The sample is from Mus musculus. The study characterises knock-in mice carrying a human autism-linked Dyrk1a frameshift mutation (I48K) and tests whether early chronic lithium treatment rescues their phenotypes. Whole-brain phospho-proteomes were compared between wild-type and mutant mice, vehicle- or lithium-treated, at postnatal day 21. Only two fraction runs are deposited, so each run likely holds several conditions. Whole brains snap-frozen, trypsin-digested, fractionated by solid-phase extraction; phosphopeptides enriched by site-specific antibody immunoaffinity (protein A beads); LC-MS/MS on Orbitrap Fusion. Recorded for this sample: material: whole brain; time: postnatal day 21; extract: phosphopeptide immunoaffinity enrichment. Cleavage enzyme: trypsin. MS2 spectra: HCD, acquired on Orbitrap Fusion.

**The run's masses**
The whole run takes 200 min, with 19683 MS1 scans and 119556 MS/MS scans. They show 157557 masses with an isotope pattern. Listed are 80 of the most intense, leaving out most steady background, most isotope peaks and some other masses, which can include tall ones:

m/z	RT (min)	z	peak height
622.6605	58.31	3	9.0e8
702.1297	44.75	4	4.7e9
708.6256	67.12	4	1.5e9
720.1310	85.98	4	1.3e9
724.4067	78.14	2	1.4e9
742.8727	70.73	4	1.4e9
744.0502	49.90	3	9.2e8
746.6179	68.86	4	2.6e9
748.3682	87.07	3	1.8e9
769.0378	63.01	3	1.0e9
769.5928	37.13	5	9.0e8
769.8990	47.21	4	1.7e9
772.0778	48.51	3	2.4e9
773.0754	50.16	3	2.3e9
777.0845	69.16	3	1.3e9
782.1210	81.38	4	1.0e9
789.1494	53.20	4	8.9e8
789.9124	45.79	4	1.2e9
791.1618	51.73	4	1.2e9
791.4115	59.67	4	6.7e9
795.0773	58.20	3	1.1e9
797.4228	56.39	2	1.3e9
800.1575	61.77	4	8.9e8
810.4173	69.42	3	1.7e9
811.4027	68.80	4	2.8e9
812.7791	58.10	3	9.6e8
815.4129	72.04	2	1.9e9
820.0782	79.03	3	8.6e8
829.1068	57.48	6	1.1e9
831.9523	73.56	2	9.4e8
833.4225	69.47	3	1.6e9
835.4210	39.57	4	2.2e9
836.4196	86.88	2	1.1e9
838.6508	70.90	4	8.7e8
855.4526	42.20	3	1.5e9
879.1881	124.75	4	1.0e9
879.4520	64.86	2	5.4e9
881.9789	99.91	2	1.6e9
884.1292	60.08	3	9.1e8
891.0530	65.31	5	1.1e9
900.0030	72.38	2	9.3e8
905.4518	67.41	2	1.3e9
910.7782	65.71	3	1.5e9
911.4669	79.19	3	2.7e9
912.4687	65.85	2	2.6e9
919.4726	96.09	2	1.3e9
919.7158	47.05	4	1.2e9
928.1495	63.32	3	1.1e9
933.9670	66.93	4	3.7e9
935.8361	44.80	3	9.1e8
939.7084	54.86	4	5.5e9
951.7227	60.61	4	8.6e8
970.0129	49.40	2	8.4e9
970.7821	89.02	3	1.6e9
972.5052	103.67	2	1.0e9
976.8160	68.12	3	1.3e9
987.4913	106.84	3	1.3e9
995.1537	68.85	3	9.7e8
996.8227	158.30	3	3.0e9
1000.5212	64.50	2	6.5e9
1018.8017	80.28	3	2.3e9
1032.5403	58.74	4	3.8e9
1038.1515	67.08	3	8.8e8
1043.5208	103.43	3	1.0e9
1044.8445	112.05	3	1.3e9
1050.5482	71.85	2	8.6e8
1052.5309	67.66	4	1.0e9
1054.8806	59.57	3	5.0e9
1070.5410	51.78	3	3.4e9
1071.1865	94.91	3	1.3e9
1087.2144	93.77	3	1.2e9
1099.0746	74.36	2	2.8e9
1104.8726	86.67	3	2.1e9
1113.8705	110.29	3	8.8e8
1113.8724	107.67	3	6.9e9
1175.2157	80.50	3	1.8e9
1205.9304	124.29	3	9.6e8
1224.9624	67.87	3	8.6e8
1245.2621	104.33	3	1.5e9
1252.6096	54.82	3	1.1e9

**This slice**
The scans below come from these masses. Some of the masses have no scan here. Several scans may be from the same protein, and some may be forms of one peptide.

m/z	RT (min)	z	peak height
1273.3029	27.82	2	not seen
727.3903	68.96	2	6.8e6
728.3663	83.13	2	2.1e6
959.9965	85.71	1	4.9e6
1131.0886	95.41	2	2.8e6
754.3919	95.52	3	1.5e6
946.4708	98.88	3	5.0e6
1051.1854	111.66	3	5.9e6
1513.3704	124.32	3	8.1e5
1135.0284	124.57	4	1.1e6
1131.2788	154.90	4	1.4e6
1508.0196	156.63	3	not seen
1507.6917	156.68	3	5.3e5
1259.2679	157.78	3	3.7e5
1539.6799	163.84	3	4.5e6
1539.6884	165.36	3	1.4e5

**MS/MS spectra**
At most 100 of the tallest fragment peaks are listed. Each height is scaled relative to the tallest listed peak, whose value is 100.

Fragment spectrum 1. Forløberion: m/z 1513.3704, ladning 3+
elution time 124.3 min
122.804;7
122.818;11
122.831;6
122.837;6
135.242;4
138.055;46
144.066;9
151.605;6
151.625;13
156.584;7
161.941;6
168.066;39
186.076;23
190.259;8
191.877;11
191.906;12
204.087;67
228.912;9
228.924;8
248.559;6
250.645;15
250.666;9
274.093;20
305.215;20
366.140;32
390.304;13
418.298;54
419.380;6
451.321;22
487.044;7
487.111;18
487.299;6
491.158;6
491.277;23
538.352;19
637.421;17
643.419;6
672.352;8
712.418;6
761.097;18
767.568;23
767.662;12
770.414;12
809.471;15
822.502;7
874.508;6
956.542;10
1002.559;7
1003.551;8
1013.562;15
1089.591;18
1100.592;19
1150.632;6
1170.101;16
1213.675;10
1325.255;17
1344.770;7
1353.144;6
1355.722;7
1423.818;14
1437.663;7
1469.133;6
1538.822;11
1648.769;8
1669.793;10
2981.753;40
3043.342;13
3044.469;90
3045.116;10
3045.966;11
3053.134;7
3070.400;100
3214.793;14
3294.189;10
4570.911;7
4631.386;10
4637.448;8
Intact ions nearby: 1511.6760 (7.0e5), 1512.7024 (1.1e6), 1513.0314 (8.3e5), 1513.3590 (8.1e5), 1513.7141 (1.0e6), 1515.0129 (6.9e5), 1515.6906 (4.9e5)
Fragment assignments:
mz,ion
451.321,y1
538.352,y2
637.421,y3
809.471,y5
956.542,y6
1013.562,y7
1100.592,y8
1213.675,y9
1423.818,y11
712.418,y11++
418.298,b1
643.419,b3
874.508,b6
1002.559,b7
1089.591,b8
390.304,a1
491.158,S(ph)PPE internal
305.215,intact tag
ID: (tmtpro)-LPQSGSQSSM(ox)IPS(ph)PPEDDEEEDNDEPLLSGFGDVSK(tmtpro) selected as M+1
Certainty: moderate, 65%
Alternatives: (tmtpro)-LPQSGSQSS(ph)M(ox)IPSPPEDDEEEDNDEPLLSGFGDVSK(tmtpro) selected as M+1 [very weak, 20%]

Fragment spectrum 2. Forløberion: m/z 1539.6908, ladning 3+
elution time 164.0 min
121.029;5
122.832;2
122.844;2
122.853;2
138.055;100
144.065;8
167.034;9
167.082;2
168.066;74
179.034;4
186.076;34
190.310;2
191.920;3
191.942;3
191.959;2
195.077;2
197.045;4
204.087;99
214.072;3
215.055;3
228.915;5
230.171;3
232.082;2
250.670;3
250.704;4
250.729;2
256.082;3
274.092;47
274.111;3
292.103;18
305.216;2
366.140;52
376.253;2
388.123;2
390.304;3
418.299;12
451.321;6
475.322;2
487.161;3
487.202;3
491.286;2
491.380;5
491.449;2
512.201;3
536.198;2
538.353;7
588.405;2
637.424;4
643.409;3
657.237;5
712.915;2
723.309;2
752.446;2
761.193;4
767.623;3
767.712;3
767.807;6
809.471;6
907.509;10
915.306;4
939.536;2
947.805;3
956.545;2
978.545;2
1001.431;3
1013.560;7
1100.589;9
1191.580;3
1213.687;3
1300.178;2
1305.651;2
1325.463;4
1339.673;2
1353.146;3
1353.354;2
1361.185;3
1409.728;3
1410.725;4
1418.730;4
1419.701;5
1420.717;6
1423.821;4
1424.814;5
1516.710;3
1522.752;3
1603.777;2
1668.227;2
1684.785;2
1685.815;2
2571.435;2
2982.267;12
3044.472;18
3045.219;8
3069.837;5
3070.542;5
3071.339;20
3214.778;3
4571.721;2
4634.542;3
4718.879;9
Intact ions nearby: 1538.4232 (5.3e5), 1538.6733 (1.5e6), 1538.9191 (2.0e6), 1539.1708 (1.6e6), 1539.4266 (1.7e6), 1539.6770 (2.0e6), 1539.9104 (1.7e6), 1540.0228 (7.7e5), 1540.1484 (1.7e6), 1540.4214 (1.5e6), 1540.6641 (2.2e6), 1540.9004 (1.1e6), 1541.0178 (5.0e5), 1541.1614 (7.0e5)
Fragment assignments:
mz,ion
451.321,y1
538.353,y2
637.424,y3
752.446,y4
809.471,y5
956.545,y6
1013.560,y7
1100.589,y8
1213.687,y9
1423.821,y11
418.299,b1
643.409,b3
1516.710,b11
1305.651,b10-H3PO4
1418.730,b11-H3PO4
390.304,a1
305.216,intact tag
1424.814,y11 isotope
ID: (tmtpro)-LPQS(ph)GSQSSM(ox)IPS(ph)PPEDDEEEDNDEPLLSGFGDVSK(tmtpro)
Certainty: very weak, 25%
Alternatives: (tmtpro)-LPQSGS(ph)QSSM(ox)IPS(ph)PPEDDEEEDNDEPLLSGFGDVSK(tmtpro) [very weak, 25%]; (tmtpro)-LPQSGSQS(ph)SM(ox)IPS(ph)PPEDDEEEDNDEPLLSGFGDVSK(tmtpro) [very weak, 20%]; (tmtpro)-LPQSGSQSS(ph)M(ox)IPS(ph)PPEDDEEEDNDEPLLSGFGDVSK(tmtpro) [very weak, 15%]

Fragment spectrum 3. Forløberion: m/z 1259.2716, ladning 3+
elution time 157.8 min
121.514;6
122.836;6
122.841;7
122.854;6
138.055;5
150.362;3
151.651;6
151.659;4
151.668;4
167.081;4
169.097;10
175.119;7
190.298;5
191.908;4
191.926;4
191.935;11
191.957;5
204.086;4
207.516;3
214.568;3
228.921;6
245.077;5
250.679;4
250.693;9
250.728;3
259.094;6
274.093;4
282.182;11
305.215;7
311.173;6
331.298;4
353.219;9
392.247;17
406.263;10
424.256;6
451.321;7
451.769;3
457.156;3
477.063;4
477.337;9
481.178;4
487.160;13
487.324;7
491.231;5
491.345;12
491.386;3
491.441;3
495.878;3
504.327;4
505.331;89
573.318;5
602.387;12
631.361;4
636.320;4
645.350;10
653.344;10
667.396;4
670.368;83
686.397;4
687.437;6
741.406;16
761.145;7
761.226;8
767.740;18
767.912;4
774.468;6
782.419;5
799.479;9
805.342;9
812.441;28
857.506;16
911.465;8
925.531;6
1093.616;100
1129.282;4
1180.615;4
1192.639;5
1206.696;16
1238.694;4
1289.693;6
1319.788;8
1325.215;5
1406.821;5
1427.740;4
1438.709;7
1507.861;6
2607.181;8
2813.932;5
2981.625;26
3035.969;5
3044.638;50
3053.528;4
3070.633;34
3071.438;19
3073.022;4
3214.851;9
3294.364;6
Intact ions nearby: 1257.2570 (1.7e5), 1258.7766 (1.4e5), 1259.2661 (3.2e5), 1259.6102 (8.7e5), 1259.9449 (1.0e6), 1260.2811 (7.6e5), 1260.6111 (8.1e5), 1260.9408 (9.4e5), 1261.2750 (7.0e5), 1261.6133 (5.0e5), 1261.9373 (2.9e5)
Fragment assignments:
mz,ion
175.119,y1
573.318,y5
670.368,y6
741.406,y7
812.441,y8
925.531,y9
1093.616,y11
1206.696,y12
1319.788,y13
1406.821,y14
1507.861,y15
392.247,b1
505.331,b2
602.387,b3
653.344,y6-NH3
487.324,b2-H2O
1180.615,b9-H3PO4
1438.709,b11-H3PO4
477.337,a2
169.097,PA internal
245.077,ED internal
259.094,EE internal
282.182,LPA internal
353.219,PAIA internal
424.256,PAIAA internal
305.215,intact tag
ID: (tmtpro)-SLPPPGS(ph)EEEEEEEDETTSLLPAIAAPPPGFR
Certainty: very strong, 98%

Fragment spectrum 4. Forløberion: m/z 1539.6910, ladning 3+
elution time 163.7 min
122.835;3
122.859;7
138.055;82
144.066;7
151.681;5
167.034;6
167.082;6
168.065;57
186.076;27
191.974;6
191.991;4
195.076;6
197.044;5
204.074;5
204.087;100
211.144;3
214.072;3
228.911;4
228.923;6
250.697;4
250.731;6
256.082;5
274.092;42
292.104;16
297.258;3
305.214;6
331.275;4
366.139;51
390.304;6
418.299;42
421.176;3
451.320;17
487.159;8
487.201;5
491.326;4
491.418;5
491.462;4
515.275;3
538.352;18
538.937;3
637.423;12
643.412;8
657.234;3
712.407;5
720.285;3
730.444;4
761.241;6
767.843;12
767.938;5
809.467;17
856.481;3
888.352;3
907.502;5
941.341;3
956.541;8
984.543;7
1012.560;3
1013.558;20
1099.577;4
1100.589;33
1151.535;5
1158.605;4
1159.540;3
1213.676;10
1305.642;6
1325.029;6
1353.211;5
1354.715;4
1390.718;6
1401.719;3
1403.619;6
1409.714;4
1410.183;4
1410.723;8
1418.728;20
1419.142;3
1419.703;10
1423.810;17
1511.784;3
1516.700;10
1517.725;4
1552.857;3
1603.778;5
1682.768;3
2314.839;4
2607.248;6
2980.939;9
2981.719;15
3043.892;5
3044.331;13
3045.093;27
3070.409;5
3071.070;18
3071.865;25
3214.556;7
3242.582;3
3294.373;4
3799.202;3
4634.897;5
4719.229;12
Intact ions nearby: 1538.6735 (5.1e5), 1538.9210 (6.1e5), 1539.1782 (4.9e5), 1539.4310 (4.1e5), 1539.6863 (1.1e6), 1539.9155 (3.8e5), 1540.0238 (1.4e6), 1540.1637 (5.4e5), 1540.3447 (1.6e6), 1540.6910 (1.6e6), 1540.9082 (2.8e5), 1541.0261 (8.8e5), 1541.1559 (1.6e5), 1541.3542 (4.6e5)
Fragment assignments:
mz,ion
451.320,y1
538.352,y2
637.423,y3
809.467,y5
956.541,y6
1013.558,y7
1100.589,y8
1213.676,y9
1423.810,y11
712.407,y11++
1552.857,y12
1419.142,y23++
418.299,b1
643.412,b3
730.444,b4
1403.619,b10
1516.700,b11
856.481,b6-H3PO4
984.543,b7-H3PO4
1151.535,b8-H2O
1158.605,b9-H3PO4
1305.642,b10-H3PO4
1418.728,b11-H3PO4
1682.768,b13-H3PO4
390.304,a1
305.214,intact tag
ID: (tmtpro)-LPQSGS(ph)QSSM(ox)IPS(ph)PPEDDEEEDNDEPLLSGFGDVSK(tmtpro)
Certainty: moderate, 75%
Alternatives: (tmtpro)-LPQSGSQS(ph)SM(ox)IPS(ph)PPEDDEEEDNDEPLLSGFGDVSK(tmtpro) [very weak, 10%]; (tmtpro)-LPQSGSQSS(ph)M(ox)IPS(ph)PPEDDEEEDNDEPLLSGFGDVSK(tmtpro) [very weak, 5%]

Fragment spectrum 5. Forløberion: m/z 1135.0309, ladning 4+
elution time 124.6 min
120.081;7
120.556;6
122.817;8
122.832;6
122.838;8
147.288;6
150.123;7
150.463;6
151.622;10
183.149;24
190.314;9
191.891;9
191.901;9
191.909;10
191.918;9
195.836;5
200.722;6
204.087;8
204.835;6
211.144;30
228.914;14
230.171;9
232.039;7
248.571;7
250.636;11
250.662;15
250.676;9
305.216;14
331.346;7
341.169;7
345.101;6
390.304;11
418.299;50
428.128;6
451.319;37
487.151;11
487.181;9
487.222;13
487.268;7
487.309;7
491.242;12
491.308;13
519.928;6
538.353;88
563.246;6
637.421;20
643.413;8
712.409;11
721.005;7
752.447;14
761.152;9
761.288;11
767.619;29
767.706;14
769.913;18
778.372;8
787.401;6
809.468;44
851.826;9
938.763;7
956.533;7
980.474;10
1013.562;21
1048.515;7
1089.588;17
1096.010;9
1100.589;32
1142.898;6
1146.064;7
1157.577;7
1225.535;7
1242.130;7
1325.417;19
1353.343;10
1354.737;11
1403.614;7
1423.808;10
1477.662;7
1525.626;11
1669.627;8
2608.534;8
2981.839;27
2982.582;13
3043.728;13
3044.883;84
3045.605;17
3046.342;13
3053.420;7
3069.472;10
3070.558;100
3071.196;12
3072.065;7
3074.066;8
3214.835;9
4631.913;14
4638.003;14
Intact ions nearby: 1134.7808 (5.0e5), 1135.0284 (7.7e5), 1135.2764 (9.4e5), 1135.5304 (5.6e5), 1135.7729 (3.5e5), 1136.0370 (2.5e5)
Fragment assignments:
mz,ion
451.319,y1
538.353,y2
637.421,y3
752.447,y4
809.468,y5
956.533,y6
1013.562,y7
1100.589,y8
1423.808,y11
712.409,y11++
418.299,b1
643.413,b3
1089.588,b8
1403.614,b10
390.304,a1
345.101,DND internal
428.128,S(ph)M(ox)I internal
120.081,Imm-F
305.216,intact tag
ID: (tmtpro)-LPQSGSQSS(ph)M(ox)IPSPPEDDEEEDNDEPLLSGFGDVSK(tmtpro)
Certainty: weak, 45%
Alternatives: (tmtpro)-LPQSGSQSSM(ox)IPS(ph)PPEDDEEEDNDEPLLSGFGDVSK(tmtpro) [very weak, 35%]

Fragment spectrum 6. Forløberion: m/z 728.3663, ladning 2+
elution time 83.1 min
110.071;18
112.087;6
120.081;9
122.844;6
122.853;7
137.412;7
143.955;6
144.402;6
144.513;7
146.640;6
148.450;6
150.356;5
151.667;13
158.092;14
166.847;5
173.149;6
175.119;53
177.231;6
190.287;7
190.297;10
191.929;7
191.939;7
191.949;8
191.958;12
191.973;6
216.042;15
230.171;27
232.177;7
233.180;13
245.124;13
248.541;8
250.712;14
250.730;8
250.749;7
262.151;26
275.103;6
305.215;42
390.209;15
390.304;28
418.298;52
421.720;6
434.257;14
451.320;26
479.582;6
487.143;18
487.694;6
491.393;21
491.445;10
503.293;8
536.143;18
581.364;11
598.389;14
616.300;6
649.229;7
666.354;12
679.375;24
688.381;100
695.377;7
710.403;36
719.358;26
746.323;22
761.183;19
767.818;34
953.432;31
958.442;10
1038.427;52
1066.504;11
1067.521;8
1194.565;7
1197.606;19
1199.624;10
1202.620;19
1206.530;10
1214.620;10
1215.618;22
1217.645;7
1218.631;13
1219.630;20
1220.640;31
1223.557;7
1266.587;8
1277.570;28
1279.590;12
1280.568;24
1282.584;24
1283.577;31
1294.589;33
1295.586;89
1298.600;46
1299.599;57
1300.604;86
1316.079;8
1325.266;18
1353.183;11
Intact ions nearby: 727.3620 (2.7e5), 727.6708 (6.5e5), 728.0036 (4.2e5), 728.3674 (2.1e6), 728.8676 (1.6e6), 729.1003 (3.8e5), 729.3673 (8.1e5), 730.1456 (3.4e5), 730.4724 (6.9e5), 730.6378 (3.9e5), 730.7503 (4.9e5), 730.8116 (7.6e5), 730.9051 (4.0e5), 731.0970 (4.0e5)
Fragment assignments:
mz,ion
175.119,y1
262.151,y2
390.209,y3
503.293,y4
746.323,y5
434.257,b1
710.403,b3
953.432,b4
1194.565,b6
158.092,y1-NH3
245.124,y2-NH3
679.375,prec-H3PO4++
719.358,prec-H2O++
112.087,Imm-R-NH3
216.042,Imm-Y(ph)
305.215,intact tag
ID: (tmtpro)-EYLY(ph)IQSR
Certainty: strong, 95%

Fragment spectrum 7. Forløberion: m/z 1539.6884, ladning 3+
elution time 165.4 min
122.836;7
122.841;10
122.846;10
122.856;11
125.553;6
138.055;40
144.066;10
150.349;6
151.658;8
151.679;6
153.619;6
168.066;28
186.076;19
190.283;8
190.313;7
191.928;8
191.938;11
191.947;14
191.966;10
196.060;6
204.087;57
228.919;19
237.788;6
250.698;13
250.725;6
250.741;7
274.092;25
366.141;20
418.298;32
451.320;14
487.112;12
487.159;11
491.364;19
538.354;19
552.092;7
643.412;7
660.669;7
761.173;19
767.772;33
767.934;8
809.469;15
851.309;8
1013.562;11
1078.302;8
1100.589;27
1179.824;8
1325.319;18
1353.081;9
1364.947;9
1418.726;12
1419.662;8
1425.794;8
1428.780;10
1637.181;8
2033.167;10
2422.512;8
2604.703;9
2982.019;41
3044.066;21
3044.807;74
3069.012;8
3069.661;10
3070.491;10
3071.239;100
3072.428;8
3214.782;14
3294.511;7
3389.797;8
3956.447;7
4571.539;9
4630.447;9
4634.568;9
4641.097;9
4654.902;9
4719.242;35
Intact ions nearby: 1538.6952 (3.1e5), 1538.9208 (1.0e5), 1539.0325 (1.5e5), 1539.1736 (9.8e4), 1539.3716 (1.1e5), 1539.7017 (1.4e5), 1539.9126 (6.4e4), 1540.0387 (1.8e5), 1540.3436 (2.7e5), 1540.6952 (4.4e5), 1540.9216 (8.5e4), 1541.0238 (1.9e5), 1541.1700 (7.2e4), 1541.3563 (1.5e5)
Fragment assignments:
mz,ion
451.320,y1
538.354,y2
809.469,y5
1013.562,y7
1100.589,y8
418.298,b1
643.412,b3
767.934,y12-H2O++
1418.726,b11-H3PO4
ID: (tmtpro)-LPQSGS(ph)QSSM(ox)IPS(ph)PPEDDEEEDNDEPLLSGFGDVSK(tmtpro)
Certainty: very weak, 15%
Alternatives: (tmtpro)-LPQSGSQS(ph)SM(ox)IPS(ph)PPEDDEEEDNDEPLLSGFGDVSK(tmtpro) [very weak, 15%]; (tmtpro)-LPQS(ph)GSQSSM(ox)IPS(ph)PPEDDEEEDNDEPLLSGFGDVSK(tmtpro) [very weak, 15%]; (tmtpro)-LPQSGSQSS(ph)M(ox)IPS(ph)PPEDDEEEDNDEPLLSGFGDVSK(tmtpro) [very weak, 10%]

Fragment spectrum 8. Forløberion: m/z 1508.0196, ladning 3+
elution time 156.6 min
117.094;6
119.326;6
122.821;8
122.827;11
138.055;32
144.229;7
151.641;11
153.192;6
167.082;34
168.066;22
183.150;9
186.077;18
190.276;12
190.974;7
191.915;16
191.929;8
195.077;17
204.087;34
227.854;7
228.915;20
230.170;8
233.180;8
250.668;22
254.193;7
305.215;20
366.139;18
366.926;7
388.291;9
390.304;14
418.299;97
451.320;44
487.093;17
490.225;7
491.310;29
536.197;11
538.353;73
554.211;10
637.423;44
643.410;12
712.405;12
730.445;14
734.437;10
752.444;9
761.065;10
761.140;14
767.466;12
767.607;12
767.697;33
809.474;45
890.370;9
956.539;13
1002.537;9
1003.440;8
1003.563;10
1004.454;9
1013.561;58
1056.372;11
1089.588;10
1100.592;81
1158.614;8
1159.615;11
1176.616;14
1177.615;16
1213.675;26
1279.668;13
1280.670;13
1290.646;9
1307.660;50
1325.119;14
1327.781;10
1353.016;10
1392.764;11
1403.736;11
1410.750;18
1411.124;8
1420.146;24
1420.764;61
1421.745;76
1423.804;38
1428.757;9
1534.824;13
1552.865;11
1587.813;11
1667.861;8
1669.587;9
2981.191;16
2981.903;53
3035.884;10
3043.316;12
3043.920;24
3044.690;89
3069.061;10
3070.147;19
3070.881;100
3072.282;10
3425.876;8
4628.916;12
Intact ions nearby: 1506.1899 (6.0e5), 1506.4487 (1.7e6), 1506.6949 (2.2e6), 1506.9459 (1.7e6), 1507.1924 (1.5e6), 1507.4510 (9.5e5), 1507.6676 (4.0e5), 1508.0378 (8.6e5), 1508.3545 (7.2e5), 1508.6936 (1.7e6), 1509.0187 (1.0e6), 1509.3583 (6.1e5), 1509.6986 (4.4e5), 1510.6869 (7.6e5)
Fragment assignments:
mz,ion
451.320,y1
538.353,y2
637.423,y3
752.444,y4
809.474,y5
956.539,y6
1013.561,y7
1100.592,y8
1213.675,y9
1423.804,y11
712.405,y11++
1552.865,y12
1667.861,y13
418.299,b1
643.410,b3
730.445,b4
1089.588,b8
1176.616,b9
1307.660,b10
1420.764,b11
734.437,y4-H2O
1534.824,y12-H2O
1158.614,b9-H2O
1290.646,b10-NH3
1403.736,b11-NH3
390.304,a1
1279.668,a10
554.211,PPEDD internal
305.215,intact tag
1159.615,b9-H2O isotope
1177.615,b9 isotope
1280.670,a10 isotope
ID: (tmtpro)-LPQSGSQSSMIPS(ph)PPEDDEEEDNDEPLLSGFGDVSK(tmtpro) selected as M+1
Certainty: weak, 55%
Alternatives: (tmtpro)-LPQSGSQSSMIPS(ph)PPEDDEEEDN(deam)DEPLLSGFGDVSK(tmtpro) [weak, 40%]

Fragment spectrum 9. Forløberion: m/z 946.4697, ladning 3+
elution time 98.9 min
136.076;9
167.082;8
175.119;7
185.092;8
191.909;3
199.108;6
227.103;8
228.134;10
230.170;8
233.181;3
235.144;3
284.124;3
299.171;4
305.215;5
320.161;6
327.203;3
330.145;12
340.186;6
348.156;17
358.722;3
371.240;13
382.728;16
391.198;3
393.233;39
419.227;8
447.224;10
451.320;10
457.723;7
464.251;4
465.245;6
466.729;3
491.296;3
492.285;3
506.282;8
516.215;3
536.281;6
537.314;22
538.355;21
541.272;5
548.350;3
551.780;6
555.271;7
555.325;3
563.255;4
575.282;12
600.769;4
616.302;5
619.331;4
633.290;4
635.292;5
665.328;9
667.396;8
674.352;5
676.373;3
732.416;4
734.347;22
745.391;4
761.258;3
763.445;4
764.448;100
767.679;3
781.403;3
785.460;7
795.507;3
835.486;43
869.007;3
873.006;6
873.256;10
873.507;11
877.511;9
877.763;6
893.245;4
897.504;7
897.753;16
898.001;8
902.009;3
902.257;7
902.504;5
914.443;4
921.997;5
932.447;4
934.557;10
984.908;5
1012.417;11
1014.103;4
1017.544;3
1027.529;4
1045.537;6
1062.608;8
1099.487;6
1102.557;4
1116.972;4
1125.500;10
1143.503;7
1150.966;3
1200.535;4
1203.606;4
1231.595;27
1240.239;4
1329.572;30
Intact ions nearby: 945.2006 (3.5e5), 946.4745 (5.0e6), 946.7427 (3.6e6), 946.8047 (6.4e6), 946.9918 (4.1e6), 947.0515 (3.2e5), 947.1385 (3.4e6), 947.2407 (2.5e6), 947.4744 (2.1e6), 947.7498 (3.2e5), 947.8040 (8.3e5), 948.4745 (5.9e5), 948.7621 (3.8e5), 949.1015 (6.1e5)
Fragment assignments:
mz,ion
451.320,y1
538.355,y2
667.396,y3
764.448,y4
382.728,y4++
835.486,y5
934.557,y6
1062.608,y7
465.245,b1
536.281,b2
665.328,b3
1143.503,b7
1200.535,b8
1329.572,b9
734.347,b4-H3PO4
932.447,b6-H3PO4
1012.417,b6-H2O
1045.537,b7-H3PO4
1125.500,b7-H2O
1102.557,b8-H3PO4
1231.595,b9-H3PO4
167.082,PS-H2O internal
185.092,PS internal
199.108,PT internal
227.103,EP internal
228.134,VQ internal
284.124,GEP internal
299.171,QVA internal
327.203,VQV internal
330.145,PSY-H2O internal
348.156,PSY internal
391.198,YVQ internal
447.224,PSYV internal
575.282,PSYVQ internal
674.352,PSYVQV internal
136.076,Imm-Y
305.215,intact tag
ID: (tmtpro)-C(cam)AES(ph)PTLGEPSYVQVAPESK(tmtpro)
Certainty: very strong, 99%

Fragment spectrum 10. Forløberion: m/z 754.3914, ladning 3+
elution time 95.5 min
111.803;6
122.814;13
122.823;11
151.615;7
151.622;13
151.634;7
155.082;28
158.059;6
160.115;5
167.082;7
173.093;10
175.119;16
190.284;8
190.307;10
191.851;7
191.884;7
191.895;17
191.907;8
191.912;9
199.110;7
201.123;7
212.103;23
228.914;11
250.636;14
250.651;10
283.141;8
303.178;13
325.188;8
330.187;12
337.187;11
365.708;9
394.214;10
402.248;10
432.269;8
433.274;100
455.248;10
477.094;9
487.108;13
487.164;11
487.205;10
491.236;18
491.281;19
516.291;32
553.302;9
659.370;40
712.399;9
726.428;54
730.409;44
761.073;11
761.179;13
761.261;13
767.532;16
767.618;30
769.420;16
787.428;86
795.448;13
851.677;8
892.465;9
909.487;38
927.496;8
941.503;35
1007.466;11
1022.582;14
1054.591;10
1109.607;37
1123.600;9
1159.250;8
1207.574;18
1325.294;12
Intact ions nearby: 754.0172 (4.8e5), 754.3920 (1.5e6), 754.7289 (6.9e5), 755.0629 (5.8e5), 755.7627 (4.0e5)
Fragment assignments:
mz,ion
175.119,y1
303.178,y2
402.248,y3
516.291,y4
726.428,y6
1007.466,y8
433.274,b1
659.370,b3
730.409,b4
787.428,b5
941.503,b7
1054.591,b8
795.448,y7-H3PO4
909.487,y8-H3PO4
455.248,y8-H3PO4++
1022.582,y9-H3PO4
1109.607,y10-H3PO4
712.399,b4-H2O
769.420,b5-H2O
1123.600,b9-H2O
155.082,GP internal
201.123,LS internal
212.103,GPG internal
283.141,AGPG internal
325.188,PIN internal
ID: (tmtpro)-QPEAGPGLSLNS(ph)PINVQR
Certainty: very strong, 99%

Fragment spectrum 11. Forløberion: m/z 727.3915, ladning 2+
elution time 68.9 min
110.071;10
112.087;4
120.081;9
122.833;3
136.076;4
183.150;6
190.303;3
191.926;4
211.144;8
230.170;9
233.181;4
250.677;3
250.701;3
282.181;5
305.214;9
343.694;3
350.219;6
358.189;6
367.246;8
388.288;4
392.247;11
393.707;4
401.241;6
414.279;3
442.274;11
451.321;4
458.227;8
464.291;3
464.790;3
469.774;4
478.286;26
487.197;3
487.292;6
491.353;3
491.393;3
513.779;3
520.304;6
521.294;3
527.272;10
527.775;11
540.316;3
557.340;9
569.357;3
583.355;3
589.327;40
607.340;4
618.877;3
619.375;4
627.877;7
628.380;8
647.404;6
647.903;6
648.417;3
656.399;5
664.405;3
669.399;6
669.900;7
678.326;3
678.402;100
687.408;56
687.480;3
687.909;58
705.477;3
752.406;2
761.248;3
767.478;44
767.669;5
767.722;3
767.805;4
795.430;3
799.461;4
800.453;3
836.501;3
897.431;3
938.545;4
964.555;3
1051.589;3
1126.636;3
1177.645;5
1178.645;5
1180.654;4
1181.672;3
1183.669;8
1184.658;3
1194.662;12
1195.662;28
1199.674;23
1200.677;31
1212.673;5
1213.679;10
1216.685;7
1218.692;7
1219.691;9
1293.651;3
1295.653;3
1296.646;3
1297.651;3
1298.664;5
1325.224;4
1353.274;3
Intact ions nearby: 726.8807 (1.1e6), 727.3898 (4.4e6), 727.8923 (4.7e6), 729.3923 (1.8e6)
Fragment assignments:
mz,ion
401.241,y4
557.340,y5
767.478,y7
392.247,b1
520.304,b2
897.431,b5
527.272,b6++
540.316,y5-NH3
836.501,y8-H3PO4
964.555,y9-H3PO4
589.327,b3-H3PO4
799.461,b5-H3PO4
478.286,b6-H3PO4++
583.355,b8-H3PO4++
618.877,b9-H3PO4++
678.402,prec-H3PO4++
282.181,PLA internal
367.246,PLR internal
648.417,PLRPLA internal
112.087,Imm-R-NH3
305.214,intact tag
527.775,b6++ isotope
619.375,b9-H3PO4++ isotope
ID: (tmtpro)-SQS(ph)PLRPLAT
Certainty: very strong, 99%

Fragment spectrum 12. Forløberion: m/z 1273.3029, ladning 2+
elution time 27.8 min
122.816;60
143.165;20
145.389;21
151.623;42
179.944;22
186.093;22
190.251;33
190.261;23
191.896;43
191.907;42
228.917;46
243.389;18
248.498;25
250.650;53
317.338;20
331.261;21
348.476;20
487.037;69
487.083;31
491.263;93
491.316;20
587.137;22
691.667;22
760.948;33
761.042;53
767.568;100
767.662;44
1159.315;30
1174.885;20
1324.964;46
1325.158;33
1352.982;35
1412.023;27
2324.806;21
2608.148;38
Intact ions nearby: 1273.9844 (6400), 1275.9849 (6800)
Fragment assignments: -
ID: none found

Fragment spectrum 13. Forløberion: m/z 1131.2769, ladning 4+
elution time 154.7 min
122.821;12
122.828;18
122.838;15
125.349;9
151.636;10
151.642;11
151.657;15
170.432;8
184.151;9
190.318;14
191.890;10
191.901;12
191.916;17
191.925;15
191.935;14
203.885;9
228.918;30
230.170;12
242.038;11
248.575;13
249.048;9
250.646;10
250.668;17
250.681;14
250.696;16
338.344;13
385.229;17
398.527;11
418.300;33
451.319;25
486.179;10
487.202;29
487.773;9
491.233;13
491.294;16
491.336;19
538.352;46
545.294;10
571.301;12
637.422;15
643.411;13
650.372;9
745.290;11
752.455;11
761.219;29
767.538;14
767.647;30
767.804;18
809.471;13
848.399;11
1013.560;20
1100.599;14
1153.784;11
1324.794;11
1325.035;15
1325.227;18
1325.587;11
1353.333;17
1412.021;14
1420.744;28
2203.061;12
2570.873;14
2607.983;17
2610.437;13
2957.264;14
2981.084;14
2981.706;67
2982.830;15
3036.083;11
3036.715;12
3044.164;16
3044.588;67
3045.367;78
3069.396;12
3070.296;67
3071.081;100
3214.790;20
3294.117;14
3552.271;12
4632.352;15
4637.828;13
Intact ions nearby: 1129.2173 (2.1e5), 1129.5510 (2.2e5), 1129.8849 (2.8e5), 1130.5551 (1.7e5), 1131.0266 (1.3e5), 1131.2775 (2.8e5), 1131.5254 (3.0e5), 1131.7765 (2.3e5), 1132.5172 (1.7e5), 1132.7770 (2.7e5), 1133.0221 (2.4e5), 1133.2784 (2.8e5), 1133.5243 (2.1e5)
Fragment assignments:
mz,ion
451.319,y1
538.352,y2
637.422,y3
752.455,y4
809.471,y5
1013.560,y7
1100.599,y8
418.300,b1
643.411,b3
1420.744,b11
ID: (tmtpro)-LPQSGSQSSMIPS(ph)PPEDDEEEDNDEPLLSGFGDVSK(tmtpro) selected as M+1
Certainty: moderate, 75%
Alternatives: (tmtpro)-LPQSGSQSSMIPS(ph)PPEDDEEEDN(deam)DEPLLSGFGDVSK(tmtpro) [very weak, 10%]

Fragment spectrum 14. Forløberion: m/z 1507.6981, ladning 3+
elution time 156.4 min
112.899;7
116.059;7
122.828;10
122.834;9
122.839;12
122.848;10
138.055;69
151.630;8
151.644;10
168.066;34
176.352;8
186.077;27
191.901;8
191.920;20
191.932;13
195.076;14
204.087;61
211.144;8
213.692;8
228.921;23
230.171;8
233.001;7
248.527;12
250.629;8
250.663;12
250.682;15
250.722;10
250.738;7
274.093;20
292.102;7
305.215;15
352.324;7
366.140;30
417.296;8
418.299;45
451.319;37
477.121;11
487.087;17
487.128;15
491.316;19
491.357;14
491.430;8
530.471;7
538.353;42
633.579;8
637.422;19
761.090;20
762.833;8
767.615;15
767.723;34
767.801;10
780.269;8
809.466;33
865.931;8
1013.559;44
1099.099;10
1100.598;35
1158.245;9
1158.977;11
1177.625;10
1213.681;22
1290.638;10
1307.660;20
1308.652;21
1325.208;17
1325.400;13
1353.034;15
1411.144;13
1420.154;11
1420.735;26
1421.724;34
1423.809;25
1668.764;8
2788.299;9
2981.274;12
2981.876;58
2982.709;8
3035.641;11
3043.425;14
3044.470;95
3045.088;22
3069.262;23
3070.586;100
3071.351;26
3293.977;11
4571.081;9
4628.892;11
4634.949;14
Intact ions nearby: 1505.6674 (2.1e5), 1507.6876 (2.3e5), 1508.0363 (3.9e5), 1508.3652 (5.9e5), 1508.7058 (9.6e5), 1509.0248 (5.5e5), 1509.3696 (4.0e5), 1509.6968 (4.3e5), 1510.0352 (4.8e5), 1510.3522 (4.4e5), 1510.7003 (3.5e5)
Fragment assignments:
mz,ion
451.319,y1
538.353,y2
637.422,y3
809.466,y5
1013.559,y7
1100.598,y8
1213.681,y9
1423.809,y11
418.299,b1
1307.660,b10
1420.735,b11
1290.638,b10-NH3
305.215,intact tag
1308.652,b10 isotope
ID: (tmtpro)-LPQSGSQSSMIPS(ph)PPEDDEEEDNDEPLLSGFGDVSK(tmtpro)
Certainty: strong, 90%

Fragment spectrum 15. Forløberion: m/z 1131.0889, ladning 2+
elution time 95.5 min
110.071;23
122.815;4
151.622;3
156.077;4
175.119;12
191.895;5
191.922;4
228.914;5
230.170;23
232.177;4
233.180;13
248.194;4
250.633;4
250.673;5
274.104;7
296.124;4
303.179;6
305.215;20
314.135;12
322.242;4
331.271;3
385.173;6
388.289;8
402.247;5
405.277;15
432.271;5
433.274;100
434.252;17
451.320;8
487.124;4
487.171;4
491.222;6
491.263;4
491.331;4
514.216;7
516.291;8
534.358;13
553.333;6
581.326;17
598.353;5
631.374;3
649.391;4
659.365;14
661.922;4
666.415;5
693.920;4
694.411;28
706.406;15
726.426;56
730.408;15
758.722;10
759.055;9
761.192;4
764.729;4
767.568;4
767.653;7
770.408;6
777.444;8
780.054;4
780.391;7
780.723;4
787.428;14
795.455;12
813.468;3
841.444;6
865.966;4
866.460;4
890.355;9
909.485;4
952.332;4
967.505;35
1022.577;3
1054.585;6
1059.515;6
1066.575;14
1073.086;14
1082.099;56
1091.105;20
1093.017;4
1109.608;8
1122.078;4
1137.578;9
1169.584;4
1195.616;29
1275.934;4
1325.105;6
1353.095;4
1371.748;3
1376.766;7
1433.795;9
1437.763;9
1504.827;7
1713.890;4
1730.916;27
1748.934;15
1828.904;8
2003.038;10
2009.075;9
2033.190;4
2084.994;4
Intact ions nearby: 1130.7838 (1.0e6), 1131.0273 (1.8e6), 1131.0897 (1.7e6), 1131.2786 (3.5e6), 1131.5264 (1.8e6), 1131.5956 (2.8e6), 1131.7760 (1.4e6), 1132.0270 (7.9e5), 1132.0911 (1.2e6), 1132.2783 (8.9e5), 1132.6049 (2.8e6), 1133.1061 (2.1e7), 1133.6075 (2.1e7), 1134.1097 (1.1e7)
Same neutral mass as scan 10, in a different charge state and at about the same time. Recurring here: scan 10's b4, b5, b8, y1, y2, y3, y4 and y6.
Fragment assignments:
mz,ion
175.119,y1
303.179,y2
402.247,y3
516.291,y4
726.426,y6
1828.904,y17
433.274,b1
659.365,b3
730.408,b4
787.428,b5
1054.585,b8
795.455,y7-H3PO4
909.485,y8-H3PO4
1022.577,y9-H3PO4
1109.608,y10-H3PO4
1376.766,y13-H3PO4
1433.795,y14-H3PO4
1504.827,y15-H3PO4
1730.916,y17-H3PO4
865.966,y17-H3PO4++
770.408,b5-NH3
866.460,b6-H2O
1437.763,b12-H3PO4
405.277,a1
631.374,a3
1082.099,prec-H3PO4++
1122.078,prec-H2O++
305.215,intact tag
ID: (tmtpro)-QPEAGPGLSLNS(ph)PINVQR
Certainty: very strong, 98%

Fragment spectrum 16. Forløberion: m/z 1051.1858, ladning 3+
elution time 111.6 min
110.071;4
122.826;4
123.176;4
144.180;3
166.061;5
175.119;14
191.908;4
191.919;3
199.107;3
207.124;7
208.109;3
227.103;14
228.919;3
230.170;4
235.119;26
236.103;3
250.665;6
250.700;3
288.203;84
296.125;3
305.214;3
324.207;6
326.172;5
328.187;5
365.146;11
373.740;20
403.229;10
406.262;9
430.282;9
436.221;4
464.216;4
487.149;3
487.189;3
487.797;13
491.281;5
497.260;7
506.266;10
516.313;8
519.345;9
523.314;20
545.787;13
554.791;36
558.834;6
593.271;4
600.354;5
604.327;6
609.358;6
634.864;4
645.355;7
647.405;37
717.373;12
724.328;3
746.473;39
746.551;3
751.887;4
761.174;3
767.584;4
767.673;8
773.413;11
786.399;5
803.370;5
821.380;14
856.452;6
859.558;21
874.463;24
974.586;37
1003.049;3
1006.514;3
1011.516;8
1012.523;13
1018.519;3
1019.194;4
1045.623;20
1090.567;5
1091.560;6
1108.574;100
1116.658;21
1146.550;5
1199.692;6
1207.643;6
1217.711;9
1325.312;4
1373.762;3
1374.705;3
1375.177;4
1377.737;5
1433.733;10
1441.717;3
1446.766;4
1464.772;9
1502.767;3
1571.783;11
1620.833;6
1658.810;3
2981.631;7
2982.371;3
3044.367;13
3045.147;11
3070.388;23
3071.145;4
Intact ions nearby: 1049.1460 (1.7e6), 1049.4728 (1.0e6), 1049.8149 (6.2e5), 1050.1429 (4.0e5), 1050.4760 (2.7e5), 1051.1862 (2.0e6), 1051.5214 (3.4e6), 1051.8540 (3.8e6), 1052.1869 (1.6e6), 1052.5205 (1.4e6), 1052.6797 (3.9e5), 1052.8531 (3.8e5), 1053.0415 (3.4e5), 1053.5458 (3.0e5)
Fragment assignments:
mz,ion
175.119,y1
288.203,y2
403.229,y3
516.313,y4
645.355,y5
773.413,y6
874.463,y7
1011.516,y8
506.266,y8++
1108.574,y9
554.791,y9++
1207.643,y10
604.327,y10++
1433.733,y12
717.373,y12++
406.262,b1
519.345,b2
647.405,b3
746.473,b4
859.558,b5
974.586,b6
1045.623,b7
1116.658,b8
1217.711,b9
1377.737,b10
1464.772,b11
856.452,y7-H2O
497.260,y8-H2O++
1090.567,y9-H2O
545.787,y9-H2O++
1502.767,y13-H3PO4
751.887,y13-H3PO4++
1199.692,b9-H2O
1446.766,b11-H2O
1620.833,b13-H3PO4
1018.519,prec-H3PO4+++
199.107,PE-CO internal
207.124,PH-CO internal
227.103,PE internal
235.119,PH internal
326.172,PEV internal
328.187,VLD internal
593.271,PHTQE internal
110.071,Imm-H
305.214,intact tag
ID: (tmtpro)-TLQVLDAATC(cam)SSS(ph)PEVPHTQEIDLR
Certainty: very strong, 98%

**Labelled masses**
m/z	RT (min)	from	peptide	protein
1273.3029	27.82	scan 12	no label	-
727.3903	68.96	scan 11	(tmtpro)-SQS(ph)PLRPLAT	Frmpd3
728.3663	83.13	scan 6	(tmtpro)-EYLY(ph)IQSR	Frmpd3
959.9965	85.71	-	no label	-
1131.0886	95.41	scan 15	(tmtpro)-QPEAGPGLSLNS(ph)PINVQR	Frmpd3
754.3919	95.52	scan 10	(tmtpro)-QPEAGPGLSLNS(ph)PINVQR	Frmpd3
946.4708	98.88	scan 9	(tmtpro)-C(cam)AES(ph)PTLGEPSYVQVAPESK(tmtpro)	Frmpd3
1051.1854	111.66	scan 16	(tmtpro)-TLQVLDAATC(cam)SSS(ph)PEVPHTQEIDLR	Frmpd3
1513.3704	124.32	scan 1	(tmtpro)-LPQSGSQSSM(ox)IPS(ph)PPEDDEEEDNDEPLLSGFGDVSK(tmtpro) selected as M+1 (site uncertain)	Rabgap1
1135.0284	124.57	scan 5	(tmtpro)-LPQSGSQSS(ph)M(ox)IPSPPEDDEEEDNDEPLLSGFGDVSK(tmtpro) (only a guess)	Rabgap1, if the peptide is right
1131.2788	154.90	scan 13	(tmtpro)-LPQSGSQSSMIPS(ph)PPEDDEEEDNDEPLLSGFGDVSK(tmtpro) selected as M+1 (uncertain)	Rabgap1
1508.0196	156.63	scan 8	(tmtpro)-LPQSGSQSSMIPS(ph)PPEDDEEEDNDEPLLSGFGDVSK(tmtpro) selected as M+1 (uncertain)	Rabgap1
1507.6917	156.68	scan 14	(tmtpro)-LPQSGSQSSMIPS(ph)PPEDDEEEDNDEPLLSGFGDVSK(tmtpro)	Rabgap1
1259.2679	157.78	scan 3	(tmtpro)-SLPPPGS(ph)EEEEEEEDETTSLLPAIAAPPPGFR	Frmpd3
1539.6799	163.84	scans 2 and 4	(tmtpro)-LPQSGS(ph)QSSM(ox)IPS(ph)PPEDDEEEDNDEPLLSGFGDVSK(tmtpro) (site uncertain)	Rabgap1
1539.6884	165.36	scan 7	(tmtpro)-LPQSGS(ph)QSSM(ox)IPS(ph)PPEDDEEEDNDEPLLSGFGDVSK(tmtpro) (only a guess)	Rabgap1, if the peptide is right

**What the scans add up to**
- Scans 3, 6, 9, 10, 11, 15 and 16: 6 peptides of Frmpd3 (Frmpd3, A0A3G0YW97). These scans cover residues 252-259, 646-677, 1179-1188, 1342-1359, 1450-1469 and 1549-1573 of its 1777 residues.